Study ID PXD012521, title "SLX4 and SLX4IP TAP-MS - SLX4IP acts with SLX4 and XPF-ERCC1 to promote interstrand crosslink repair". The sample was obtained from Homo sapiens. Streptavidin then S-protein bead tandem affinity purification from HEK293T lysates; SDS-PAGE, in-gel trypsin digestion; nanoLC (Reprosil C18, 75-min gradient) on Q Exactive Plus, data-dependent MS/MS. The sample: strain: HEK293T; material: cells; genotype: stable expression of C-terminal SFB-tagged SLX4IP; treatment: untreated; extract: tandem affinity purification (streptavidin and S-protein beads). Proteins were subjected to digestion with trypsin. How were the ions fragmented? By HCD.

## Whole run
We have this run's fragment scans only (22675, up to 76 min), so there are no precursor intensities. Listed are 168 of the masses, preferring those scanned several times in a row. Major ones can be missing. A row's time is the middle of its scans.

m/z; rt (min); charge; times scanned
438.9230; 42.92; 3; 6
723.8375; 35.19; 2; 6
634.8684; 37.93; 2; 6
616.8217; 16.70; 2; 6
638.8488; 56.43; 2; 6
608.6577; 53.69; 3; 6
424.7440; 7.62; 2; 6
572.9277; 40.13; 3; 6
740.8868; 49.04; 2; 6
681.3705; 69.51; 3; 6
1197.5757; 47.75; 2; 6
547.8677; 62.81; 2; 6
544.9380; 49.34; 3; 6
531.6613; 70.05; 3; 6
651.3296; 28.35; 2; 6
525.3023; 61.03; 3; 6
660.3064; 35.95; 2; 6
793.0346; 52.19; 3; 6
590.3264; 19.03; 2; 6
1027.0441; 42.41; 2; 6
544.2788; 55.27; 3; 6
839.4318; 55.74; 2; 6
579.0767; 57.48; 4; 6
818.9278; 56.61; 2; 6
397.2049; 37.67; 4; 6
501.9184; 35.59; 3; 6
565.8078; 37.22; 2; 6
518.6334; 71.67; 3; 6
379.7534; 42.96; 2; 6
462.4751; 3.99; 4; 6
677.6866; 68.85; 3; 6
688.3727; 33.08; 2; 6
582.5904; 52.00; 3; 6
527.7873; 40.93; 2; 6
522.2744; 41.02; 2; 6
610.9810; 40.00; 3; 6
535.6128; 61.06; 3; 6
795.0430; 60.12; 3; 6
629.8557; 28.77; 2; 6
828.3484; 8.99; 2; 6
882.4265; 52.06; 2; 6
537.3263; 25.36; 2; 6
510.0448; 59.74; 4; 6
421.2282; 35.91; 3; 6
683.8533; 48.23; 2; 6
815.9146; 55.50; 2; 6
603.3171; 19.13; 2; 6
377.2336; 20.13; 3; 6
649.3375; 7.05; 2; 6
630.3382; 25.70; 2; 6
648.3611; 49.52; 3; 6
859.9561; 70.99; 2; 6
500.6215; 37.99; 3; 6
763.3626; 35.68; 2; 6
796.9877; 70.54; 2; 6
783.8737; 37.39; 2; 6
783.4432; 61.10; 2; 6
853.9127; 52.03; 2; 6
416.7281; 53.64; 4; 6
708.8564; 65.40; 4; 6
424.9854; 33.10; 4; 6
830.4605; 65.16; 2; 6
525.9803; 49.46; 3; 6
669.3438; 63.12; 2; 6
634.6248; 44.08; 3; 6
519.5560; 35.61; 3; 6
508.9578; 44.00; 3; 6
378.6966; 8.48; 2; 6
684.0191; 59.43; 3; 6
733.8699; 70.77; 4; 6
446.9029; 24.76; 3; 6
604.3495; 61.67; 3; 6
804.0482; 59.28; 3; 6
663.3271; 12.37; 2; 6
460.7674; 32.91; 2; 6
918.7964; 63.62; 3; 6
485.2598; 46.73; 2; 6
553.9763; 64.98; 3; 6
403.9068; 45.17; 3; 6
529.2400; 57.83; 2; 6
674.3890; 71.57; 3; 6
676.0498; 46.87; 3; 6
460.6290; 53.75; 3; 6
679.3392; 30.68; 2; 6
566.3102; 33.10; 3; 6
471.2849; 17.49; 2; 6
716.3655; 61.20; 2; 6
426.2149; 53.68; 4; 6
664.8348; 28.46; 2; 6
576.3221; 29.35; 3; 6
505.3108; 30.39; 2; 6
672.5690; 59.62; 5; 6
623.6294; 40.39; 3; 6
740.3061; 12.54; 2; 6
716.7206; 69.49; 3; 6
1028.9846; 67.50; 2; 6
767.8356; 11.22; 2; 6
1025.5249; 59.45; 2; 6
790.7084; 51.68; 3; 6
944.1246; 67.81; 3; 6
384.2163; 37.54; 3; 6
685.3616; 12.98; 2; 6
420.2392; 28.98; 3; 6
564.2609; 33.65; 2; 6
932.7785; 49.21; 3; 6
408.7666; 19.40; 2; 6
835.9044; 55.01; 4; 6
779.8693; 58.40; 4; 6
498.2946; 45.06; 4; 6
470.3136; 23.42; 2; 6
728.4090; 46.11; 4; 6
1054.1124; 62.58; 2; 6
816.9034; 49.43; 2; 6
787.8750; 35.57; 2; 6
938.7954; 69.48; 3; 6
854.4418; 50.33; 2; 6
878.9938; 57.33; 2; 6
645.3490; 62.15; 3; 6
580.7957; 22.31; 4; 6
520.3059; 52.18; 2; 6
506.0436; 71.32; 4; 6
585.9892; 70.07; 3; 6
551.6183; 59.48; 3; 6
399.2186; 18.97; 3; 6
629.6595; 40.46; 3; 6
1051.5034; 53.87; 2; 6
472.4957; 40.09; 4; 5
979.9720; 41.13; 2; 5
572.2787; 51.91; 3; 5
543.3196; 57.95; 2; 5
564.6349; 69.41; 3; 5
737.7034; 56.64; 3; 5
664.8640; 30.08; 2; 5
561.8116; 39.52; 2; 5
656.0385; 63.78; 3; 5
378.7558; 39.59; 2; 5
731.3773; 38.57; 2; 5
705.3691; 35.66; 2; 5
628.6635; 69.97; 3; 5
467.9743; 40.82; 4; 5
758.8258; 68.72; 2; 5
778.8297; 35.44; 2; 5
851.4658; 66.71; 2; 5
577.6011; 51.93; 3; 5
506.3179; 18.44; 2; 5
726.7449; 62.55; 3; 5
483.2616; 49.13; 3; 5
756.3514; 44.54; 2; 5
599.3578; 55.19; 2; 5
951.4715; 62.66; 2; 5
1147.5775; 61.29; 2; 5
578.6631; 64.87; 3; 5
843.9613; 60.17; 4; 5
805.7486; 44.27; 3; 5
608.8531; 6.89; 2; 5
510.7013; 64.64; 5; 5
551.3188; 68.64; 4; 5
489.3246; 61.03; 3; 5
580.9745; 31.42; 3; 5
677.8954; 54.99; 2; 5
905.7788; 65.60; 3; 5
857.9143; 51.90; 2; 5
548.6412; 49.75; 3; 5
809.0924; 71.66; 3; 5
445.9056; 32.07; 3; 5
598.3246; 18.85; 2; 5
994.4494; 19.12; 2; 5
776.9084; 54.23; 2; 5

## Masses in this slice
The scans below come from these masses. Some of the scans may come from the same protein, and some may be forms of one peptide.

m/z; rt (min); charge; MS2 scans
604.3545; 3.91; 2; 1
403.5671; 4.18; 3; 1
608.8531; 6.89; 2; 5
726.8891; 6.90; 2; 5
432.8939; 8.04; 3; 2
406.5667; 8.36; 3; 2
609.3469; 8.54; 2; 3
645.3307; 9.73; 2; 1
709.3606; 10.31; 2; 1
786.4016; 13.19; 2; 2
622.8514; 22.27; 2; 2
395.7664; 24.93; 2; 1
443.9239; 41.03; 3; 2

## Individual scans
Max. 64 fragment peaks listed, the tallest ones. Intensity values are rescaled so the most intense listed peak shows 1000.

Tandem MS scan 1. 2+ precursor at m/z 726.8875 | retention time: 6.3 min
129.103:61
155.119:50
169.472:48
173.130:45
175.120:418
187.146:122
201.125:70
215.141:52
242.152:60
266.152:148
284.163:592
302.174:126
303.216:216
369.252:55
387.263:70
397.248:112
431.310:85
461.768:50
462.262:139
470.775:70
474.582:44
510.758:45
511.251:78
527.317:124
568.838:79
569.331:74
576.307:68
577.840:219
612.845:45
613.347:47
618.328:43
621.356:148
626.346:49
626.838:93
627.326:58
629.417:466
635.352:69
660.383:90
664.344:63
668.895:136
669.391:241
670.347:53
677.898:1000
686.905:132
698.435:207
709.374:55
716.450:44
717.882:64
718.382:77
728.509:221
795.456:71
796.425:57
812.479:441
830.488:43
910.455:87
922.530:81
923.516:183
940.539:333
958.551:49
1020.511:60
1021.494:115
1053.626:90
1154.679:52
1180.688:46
Fragment ions: none made
Call: unknown

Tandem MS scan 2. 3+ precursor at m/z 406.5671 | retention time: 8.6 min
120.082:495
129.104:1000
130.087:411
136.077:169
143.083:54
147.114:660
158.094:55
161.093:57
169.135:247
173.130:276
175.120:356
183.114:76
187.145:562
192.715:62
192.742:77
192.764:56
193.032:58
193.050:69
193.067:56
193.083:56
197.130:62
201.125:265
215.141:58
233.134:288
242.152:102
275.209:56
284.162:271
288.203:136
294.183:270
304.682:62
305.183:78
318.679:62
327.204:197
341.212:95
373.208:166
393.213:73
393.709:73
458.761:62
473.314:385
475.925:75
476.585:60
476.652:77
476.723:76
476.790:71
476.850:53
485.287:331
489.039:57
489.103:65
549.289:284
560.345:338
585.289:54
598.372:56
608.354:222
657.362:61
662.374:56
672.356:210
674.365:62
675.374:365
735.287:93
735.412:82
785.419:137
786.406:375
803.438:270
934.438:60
Fragment ions: y1+ +K = 147.114 | y2+ +K = 275.209 | y4+ +PT = 473.314 | y5+ +S = 560.345 | y6+ +N[Deamidated] = 675.374 | y7+ +Q = 803.438 | y8++ +I = 458.761 | b2+ +LS = 201.125 | y1-H2O+ = 129.104 | y1-NH3+ = 130.087 | y6-H2O+ = 657.362 | y7-H2O+ = 785.419 | y7-NH3+ = 786.406 | y7-H2O++ = 393.213 | y7-NH3++ = 393.709 | b2-H2O+ = 183.114 | b3-H2O+ = 284.162 | a2+ = 173.130 | internal PTK = 327.204
Call: LSTIQN[Deamidated]SPTKK (prob. 99%)

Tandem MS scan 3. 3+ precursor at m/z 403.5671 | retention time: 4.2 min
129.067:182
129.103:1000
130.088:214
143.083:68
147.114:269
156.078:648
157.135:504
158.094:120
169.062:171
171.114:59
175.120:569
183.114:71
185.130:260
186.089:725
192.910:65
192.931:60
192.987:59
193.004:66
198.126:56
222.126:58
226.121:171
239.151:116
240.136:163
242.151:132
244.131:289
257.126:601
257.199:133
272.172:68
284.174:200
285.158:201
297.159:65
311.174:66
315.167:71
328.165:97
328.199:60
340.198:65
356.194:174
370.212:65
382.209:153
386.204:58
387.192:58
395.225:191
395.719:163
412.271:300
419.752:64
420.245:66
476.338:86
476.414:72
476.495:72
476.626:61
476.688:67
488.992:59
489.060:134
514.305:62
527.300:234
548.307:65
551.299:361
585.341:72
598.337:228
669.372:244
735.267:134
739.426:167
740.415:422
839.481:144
Fragment ions: y1+ +H = 156.078 | y2+ +K = 284.174 | y3+ +K = 412.271 | y4+ +N[Deamidated] = 527.300 | y5+ +A = 598.337 | y6+ +A = 669.372 | y7+ +A = 740.415 | y8+ +V = 839.481 | y8++ = 420.245 | y11++ +AGQ = 548.307 | b2+ +IA = 185.130 | b3+ +G = 242.151 | b4+ +Q = 370.212 | y3-NH3++ = 198.126 | a2+ = 157.135 | internal AGQ = 257.126 | internal GQV = 285.158 | internal AN[Deamidated]K = 315.167 | internal AGQV = 356.194
Call: IAGQVAAAN[Deamidated]KKH (prob. 99%)

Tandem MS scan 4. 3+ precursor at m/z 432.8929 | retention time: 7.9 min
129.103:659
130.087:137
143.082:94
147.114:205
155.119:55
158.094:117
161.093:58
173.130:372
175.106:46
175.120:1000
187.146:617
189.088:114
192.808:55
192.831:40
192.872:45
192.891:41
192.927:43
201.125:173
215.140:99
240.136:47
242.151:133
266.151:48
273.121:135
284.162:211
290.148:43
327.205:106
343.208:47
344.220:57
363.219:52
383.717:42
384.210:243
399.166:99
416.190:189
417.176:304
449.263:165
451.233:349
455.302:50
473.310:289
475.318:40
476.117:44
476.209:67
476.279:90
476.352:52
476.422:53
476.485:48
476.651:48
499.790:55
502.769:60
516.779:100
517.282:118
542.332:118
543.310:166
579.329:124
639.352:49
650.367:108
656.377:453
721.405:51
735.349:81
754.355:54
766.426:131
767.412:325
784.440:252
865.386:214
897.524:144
Compared with scan 2, the neutral mass is about 78.98 Da heavier. Shared peaks include that scan's b2+, y1+ and y4+. Moved by the same mass: that scan's y6+ to 754.355.
Fragment ions: y1+ +K = 147.114 | y4+ +PTK = 473.310 | y6+ +NS[Phospho] = 754.355 | b2+ +LS = 201.125 | y1-H2O+ = 129.103 | y1-NH3+ = 130.087 | y4-H2O+ = 455.302 | y5-H3PO4+ = 542.332 | y6-H3PO4+ = 656.377 | y7-H3PO4+ = 784.440 | y7-NH3+ = 865.386 | y8-H3PO4+ = 897.524 | y8-H3PO4++ = 449.263 | y9-H3PO4++ = 499.790 | b3-H2O+ = 284.162 | b6-H2O+ = 639.352 | a2+ = 173.130 | internal PTK = 327.205
Call: LSTIQNS[Phospho]PTKK (prob. 98%)

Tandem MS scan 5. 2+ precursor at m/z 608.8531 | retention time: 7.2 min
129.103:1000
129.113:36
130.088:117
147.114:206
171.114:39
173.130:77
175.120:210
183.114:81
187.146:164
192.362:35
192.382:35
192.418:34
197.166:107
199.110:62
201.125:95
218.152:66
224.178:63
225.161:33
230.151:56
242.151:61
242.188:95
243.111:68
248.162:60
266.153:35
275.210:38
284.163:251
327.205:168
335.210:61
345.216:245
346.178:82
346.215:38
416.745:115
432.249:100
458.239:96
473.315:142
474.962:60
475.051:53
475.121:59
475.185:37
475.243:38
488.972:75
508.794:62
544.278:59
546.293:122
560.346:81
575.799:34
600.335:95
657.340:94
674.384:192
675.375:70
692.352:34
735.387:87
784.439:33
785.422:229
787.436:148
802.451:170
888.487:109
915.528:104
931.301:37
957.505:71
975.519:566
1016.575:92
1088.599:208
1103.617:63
Relative to scan 2, this peptide measures about 0.99 Da lighter. Shared peaks include that scan's b2+, y1+, y2+, y4+ and y5+. Moved by the same mass: that scan's y6+ to 674.384, y7+ to 802.451.
Fragment ions: y1+ +K = 147.114 | y2+ +K = 275.210 | y4+ +PT = 473.315 | y5+ +S = 560.346 | y6+ +N = 674.384 | y7+ +Q = 802.451 | y8+ +I = 915.528 | y9+ +T = 1016.575 | y9++ = 508.794 | y10+ +S = 1103.617 | b2+ +LS = 201.125 | y1-H2O+ = 129.103 | y1-NH3+ = 130.088 | y7-H2O+ = 784.439 | y7-NH3+ = 785.422 | b2-H2O+ = 183.114 | b3-H2O+ = 284.163 | a2+ = 173.130 | precursor-NH3++ = 600.335 | internal PTK = 327.205
Call: LSTIQNSPTKK (prob. 99%)

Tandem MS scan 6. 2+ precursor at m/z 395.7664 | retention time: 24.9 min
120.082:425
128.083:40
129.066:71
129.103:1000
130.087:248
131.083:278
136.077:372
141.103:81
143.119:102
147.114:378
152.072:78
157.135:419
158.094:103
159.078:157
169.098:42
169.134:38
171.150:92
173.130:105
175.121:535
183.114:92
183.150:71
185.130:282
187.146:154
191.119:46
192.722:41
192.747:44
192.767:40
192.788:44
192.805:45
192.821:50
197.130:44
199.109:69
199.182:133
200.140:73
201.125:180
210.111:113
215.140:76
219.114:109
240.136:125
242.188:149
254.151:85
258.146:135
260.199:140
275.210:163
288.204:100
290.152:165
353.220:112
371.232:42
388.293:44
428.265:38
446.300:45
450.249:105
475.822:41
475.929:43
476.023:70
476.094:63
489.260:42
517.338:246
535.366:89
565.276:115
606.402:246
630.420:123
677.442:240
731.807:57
Fragment ions: y1+ +K = 147.114 | y2+ +K = 275.210 | y3+ +L = 388.293 | y4+ +F = 535.366 | y5+ +A = 606.402 | y6+ +A = 677.442 | b2+ +LA = 185.130 | y1-H2O+ = 129.103 | y1-NH3+ = 130.087 | a2+ = 157.135 | internal AAF = 290.152 | immonium F = 120.082
Call: LAAFLKK (prob. 99%)

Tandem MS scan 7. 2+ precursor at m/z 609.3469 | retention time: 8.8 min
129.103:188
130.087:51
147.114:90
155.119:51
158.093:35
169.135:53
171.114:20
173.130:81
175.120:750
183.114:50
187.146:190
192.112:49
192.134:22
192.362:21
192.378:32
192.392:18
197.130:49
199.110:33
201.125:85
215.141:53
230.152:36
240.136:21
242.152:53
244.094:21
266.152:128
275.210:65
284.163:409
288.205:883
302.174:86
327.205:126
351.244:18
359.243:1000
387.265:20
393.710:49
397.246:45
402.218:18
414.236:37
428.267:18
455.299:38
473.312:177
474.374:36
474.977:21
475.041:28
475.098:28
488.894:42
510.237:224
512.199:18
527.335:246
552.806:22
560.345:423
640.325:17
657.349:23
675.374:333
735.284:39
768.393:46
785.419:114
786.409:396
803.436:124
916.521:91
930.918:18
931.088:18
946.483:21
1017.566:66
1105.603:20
The same neutral mass as scan 2, at another charge and at about the same time. Recurring here: that scan's b2+, y1+, y2+, y4+, y5+, y6+ and y7+.
Fragment ions: y1+ +K = 147.114 | y2+ +K = 275.210 | y4+ +PT = 473.312 | y5+ +S = 560.345 | y6+ +N[Deamidated] = 675.374 | y7+ +Q = 803.436 | y7++ = 402.218 | y8+ +I = 916.521 | y9+ +T = 1017.566 | y10++ +S = 552.806 | b2+ +LS = 201.125 | b3+ +T = 302.174 | y1-H2O+ = 129.103 | y1-NH3+ = 130.087 | y4-H2O+ = 455.299 | y7-H2O+ = 785.419 | y7-NH3+ = 786.409 | y7-NH3++ = 393.710 | b2-H2O+ = 183.114 | b3-H2O+ = 284.163 | b4-H2O+ = 397.246 | a2+ = 173.130 | internal PTK = 327.205 | internal SPTK = 414.236
Call: LSTIQN[Deamidated]SPTKK (prob. 99%)

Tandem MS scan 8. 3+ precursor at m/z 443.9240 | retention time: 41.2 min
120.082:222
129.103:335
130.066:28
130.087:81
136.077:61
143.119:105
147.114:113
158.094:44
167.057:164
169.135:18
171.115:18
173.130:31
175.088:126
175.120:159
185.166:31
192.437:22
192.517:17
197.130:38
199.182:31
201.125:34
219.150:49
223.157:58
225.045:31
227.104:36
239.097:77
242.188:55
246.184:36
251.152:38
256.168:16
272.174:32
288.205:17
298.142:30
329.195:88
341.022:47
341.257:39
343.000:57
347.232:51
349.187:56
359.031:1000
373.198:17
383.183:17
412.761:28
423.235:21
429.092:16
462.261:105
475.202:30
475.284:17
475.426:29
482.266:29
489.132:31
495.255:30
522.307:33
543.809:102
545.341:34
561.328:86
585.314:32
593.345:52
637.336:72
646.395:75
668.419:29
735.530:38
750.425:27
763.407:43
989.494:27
Fragment ions: y1+ +K = 147.114 | y2+ +V = 246.184 | y3+ +T = 347.232 | y4+ +D = 462.261 | y5+ +V = 561.328 | y6+ +W[Oxidation] = 763.407 | y8+ +PE = 989.494 | y8++ = 495.255 | b2+ +LK = 242.188 | b3+ +V = 341.257 | y1-H2O+ = 129.103 | y1-NH3+ = 130.087 | y6-H2O++ = 373.198
Call: LKVPEW[Oxidation]VDTVK (prob. 90%)

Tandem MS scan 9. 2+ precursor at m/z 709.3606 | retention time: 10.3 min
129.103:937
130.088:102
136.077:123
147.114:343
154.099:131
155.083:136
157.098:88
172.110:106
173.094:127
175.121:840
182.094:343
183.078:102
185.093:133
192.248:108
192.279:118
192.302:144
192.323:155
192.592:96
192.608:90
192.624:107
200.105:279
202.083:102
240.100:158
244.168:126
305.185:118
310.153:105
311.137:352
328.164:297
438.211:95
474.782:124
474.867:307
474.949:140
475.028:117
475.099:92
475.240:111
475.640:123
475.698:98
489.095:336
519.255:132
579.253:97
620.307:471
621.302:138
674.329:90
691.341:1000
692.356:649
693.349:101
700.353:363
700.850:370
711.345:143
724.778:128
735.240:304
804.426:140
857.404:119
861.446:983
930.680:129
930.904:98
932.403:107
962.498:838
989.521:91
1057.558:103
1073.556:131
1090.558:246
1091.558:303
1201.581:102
Fragment ions: y1+ +R = 175.121 | y4+ +NTE = 519.255 | y5+ +T = 620.307 | y6+ +A = 691.341 | y7+ +L = 804.426 | y8+ +G = 861.446 | y9+ +T = 962.498 | y10+ +Q = 1090.558 | b2+ +QA = 200.105 | b3+ +Q = 328.164 | y11-NH3+ = 1201.581 | b2-H2O+ = 182.094 | b2-NH3+ = 183.078 | b3-H2O+ = 310.153 | b3-NH3+ = 311.137 | b4-H2O+ = 438.211 | a2+ = 172.110 | precursor-H2O++ = 700.353 | precursor-NH3++ = 700.850 | internal AT-H2O = 155.083 | internal AT = 173.094 | y10+ isotope = 1091.558
Call: QAQQTGLATNTER (prob. 99%)

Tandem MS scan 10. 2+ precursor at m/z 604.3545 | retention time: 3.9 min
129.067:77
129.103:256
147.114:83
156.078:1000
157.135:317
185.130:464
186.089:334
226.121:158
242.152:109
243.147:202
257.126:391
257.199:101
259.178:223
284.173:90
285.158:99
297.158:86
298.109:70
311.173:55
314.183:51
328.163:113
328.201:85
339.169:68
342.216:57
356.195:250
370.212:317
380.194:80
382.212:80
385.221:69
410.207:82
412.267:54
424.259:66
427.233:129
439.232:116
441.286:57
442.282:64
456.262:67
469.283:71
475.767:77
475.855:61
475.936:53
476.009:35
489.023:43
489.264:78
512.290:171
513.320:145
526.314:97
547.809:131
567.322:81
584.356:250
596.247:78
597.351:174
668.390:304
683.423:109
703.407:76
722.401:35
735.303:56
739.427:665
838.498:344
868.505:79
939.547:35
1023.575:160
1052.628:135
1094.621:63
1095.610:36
Against scan 3, the neutral mass is about 0.99 Da lighter. The peaks in common include scan 3's b2+, b3+, b4+, y1+, y2+ and y3+. Shifted by that mass: that scan's y4+ to 526.314, y5+ to 597.351, y6+ to 668.390, y7+ to 739.427, y8+ to 838.498.
Fragment ions: y1+ +H = 156.078 | y2+ +K = 284.173 | y3+ +K = 412.267 | y4+ +N = 526.314 | y5+ +A = 597.351 | y6+ +A = 668.390 | y7+ +A = 739.427 | y8+ +V = 838.498 | y10+ +GQ = 1023.575 | y10++ = 512.290 | y11+ +A = 1094.621 | y11++ = 547.809 | b2+ +IA = 185.130 | b3+ +G = 242.152 | b4+ +Q = 370.212 | b5+ +V = 469.283 | b11+ = 1052.628 | y7-NH3+ = 722.401 | a2+ = 157.135 | a4+ = 342.216 | a5+ = 441.286 | internal AG = 129.067 | internal GQ = 186.089 | internal NK = 243.147 | internal AGQ = 257.126 | internal KK = 257.199 | internal GQV = 285.158 | internal ANK = 314.183 | internal AAAN = 328.163 | internal AGQV = 356.195 | internal AANK = 385.221 | internal ANKK = 442.282
Call: IAGQVAAANKKH (prob. 99%)

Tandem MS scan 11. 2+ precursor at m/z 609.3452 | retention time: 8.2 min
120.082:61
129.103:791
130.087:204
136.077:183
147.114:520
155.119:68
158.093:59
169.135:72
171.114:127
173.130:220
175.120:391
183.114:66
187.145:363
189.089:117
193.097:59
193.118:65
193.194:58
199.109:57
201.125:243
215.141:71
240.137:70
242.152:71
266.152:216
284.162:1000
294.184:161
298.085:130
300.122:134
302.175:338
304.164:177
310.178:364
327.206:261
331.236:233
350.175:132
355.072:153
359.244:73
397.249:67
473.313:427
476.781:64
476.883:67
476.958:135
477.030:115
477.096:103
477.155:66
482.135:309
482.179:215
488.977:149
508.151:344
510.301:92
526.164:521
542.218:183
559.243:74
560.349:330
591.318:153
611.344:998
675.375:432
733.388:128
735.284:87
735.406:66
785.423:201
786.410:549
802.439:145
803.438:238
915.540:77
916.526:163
Same precursor as scan 7. Shared peaks include that scan's b2+, b3+, y1+, y4+, y5+, y6+, y7+ and y8+.
Fragment ions: y1+ +K = 147.114 | y4+ +PTK = 473.313 | y5+ +S = 560.349 | y6+ +N[Deamidated] = 675.375 | y7+ +Q = 803.438 | y8+ +I = 916.526 | b2+ +LS = 201.125 | b3+ +T = 302.175 | y1-H2O+ = 129.103 | y1-NH3+ = 130.087 | y7-H2O+ = 785.423 | y7-NH3+ = 786.410 | b2-H2O+ = 183.114 | b3-H2O+ = 284.162 | b4-H2O+ = 397.249 | a2+ = 173.130 | internal N[Deamidated]SP = 300.122 | internal PTK = 327.206
Call: LSTIQN[Deamidated]SPTKK (prob. 99%)

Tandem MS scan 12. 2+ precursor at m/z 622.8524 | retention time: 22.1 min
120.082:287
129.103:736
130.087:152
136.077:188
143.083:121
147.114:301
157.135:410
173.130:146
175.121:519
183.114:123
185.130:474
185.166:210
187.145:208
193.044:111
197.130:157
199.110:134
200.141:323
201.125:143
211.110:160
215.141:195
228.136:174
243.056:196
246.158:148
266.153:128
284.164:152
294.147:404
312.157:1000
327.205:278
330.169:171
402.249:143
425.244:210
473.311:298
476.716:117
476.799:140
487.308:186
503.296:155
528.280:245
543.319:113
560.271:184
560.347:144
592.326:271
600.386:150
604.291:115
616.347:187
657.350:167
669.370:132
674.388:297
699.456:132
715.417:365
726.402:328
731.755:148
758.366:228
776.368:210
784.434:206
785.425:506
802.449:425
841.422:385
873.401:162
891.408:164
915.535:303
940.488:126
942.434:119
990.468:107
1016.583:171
Against scan 5, this peptide measures about 28.00 Da heavier. Shared peaks include scan 5's y1+, y4+, y5+, y6+, y7+, y8+ and y9+.
Fragment ions: y1+ +K = 147.114 | y4+ +PTK = 473.311 | y5+ +S = 560.347 | y6+ +N = 674.388 | y7+ +Q = 802.449 | y8+ +I = 915.535 | y9+ +T = 1016.583 | b3+ +[Formyl]-LST = 330.169 | y1-H2O+ = 129.103 | y1-NH3+ = 130.087 | y5-NH3+ = 543.319 | y7-H2O+ = 784.434 | y7-NH3+ = 785.425 | b2-H2O+ = 211.110 | b3-H2O+ = 312.157 | b4-H2O+ = 425.244 | a2+ = 201.125 | internal PTK = 327.205
Call: [Formyl]-LSTIQNSPTKK (prob. 85%)

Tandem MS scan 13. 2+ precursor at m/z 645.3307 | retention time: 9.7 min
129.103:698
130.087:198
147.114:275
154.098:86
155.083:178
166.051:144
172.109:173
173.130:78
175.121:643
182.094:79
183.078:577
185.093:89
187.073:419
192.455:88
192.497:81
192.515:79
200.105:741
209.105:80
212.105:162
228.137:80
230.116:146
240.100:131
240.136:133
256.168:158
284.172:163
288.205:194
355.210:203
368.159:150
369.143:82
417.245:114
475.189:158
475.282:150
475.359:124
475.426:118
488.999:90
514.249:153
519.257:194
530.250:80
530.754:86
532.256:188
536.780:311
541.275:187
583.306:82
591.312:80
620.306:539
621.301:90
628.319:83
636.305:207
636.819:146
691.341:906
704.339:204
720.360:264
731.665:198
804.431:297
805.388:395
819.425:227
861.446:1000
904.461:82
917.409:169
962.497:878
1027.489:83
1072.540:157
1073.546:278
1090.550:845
Compared with scan 9, this peptide measures about 128.06 Da lighter. Shared peaks include scan 9's y1+, y4+, y5+, y6+, y7+, y8+, y9+ and y10+. Moved by the same mass: that scan's b3+ to 200.105 (b2+ here).
Fragment ions: y1+ +R = 175.121 | y4+ +NTE = 519.257 | y5+ +T = 620.306 | y6+ +A = 691.341 | y7+ +L = 804.431 | y8+ +G = 861.446 | y9+ +T = 962.497 | y10+ +Q = 1090.550 | b2+ +AQ = 200.105 | y10-H2O+ = 1072.540 | y10-H2O++ = 536.780 | b2-H2O+ = 182.094 | b2-NH3+ = 183.078 | a2+ = 172.109 | precursor-NH3++ = 636.819 | internal QT-H2O = 212.105 | internal QT = 230.116
Call: AQQTGLATNTER (prob. 99%)

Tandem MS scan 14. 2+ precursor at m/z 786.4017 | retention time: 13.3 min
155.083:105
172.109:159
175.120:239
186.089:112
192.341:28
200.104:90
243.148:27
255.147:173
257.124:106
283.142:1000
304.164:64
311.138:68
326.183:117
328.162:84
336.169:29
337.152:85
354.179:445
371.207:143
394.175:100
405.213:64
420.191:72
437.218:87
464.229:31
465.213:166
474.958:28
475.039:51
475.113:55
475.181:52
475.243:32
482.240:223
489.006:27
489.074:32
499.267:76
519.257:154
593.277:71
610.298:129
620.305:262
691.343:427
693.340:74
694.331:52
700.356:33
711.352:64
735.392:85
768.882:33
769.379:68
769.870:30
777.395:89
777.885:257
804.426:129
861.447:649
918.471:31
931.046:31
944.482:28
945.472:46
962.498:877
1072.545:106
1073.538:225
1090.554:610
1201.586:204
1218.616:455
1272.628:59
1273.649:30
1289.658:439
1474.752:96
Compared with scan 9, this peptide measures about 154.08 Da heavier. Recurring here: that scan's y1+, y4+, y5+, y6+, y7+, y8+, y9+ and y10+. Shifted by that mass: that scan's b2+ to 354.179 (b4+ here), b3+ to 482.240 (b5+ here).
Fragment ions: y1+ +R = 175.120 | y2+ +E = 304.164 | y3+ +T = 405.213 | y4+ +N = 519.257 | y5+ +T = 620.305 | y6+ +A = 691.343 | y7+ +L = 804.426 | y8+ +G = 861.447 | y9+ +T = 962.498 | y10+ +Q = 1090.554 | y11+ +Q = 1218.616 | y12+ +A = 1289.658 | b2+ +PG = 155.083 | b3+ +Q = 283.142 | b4+ +A = 354.179 | b5+ +Q = 482.240 | b6+ +Q = 610.298 | b7+ +T = 711.352 | y9-H2O+ = 944.482 | y9-NH3+ = 945.472 | y10-H2O+ = 1072.545 | y10-NH3+ = 1073.538 | y11-NH3+ = 1201.586 | y12-NH3+ = 1272.628 | y13-H2O++ = 700.356 | b4-H2O+ = 336.169 | b4-NH3+ = 337.152 | b5-H2O+ = 464.229 | b5-NH3+ = 465.213 | b6-NH3+ = 593.277 | b7-H2O+ = 693.340 | a3+ = 255.147 | a4+ = 326.183 | precursor-H2O++ = 777.395 | precursor-NH3++ = 777.885 | internal QA-CO = 172.109 | internal GQ = 186.089 | internal QA = 200.104 | internal QQ = 257.124 | internal QAQ = 328.162
Call: PGQAQQTGLATNTER (prob. 99%)

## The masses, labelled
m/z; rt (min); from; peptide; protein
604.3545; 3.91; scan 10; IAGQVAAANKKH; RPS19
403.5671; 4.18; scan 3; IAGQVAAAN[Deamidated]KKH; RPS19
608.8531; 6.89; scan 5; LSTIQNSPTKK; SLX4IP
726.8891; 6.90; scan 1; unassigned; -
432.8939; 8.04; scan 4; LSTIQNS[Phospho]PTKK; SLX4IP
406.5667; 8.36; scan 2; LSTIQN[Deamidated]SPTKK; SLX4IP
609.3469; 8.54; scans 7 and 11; LSTIQN[Deamidated]SPTKK; SLX4IP
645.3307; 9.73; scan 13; AQQTGLATNTER; SLX4IP
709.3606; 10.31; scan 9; QAQQTGLATNTER; SLX4IP
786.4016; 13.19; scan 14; PGQAQQTGLATNTER; SLX4IP
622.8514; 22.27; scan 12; [Formyl]-LSTIQNSPTKK; SLX4IP
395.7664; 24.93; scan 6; LAAFLKK; RPS19
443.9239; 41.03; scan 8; LKVPEW[Oxidation]VDTVK; RPS19

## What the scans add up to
- Scans 2, 4, 5, 7, 9, 11, 12, 13 and 14: 4 peptides of Protein SLX4IP (SLX4IP, Q5VYV7). These scans cover residues 375-400 of its 408 residues.
- Scans 3, 6, 8 and 10: 3 peptides of Small ribosomal subunit protein eS19 (RPS19, P39019). These scans cover residues 18-24, 28-38 and 134-145 of its 145 residues.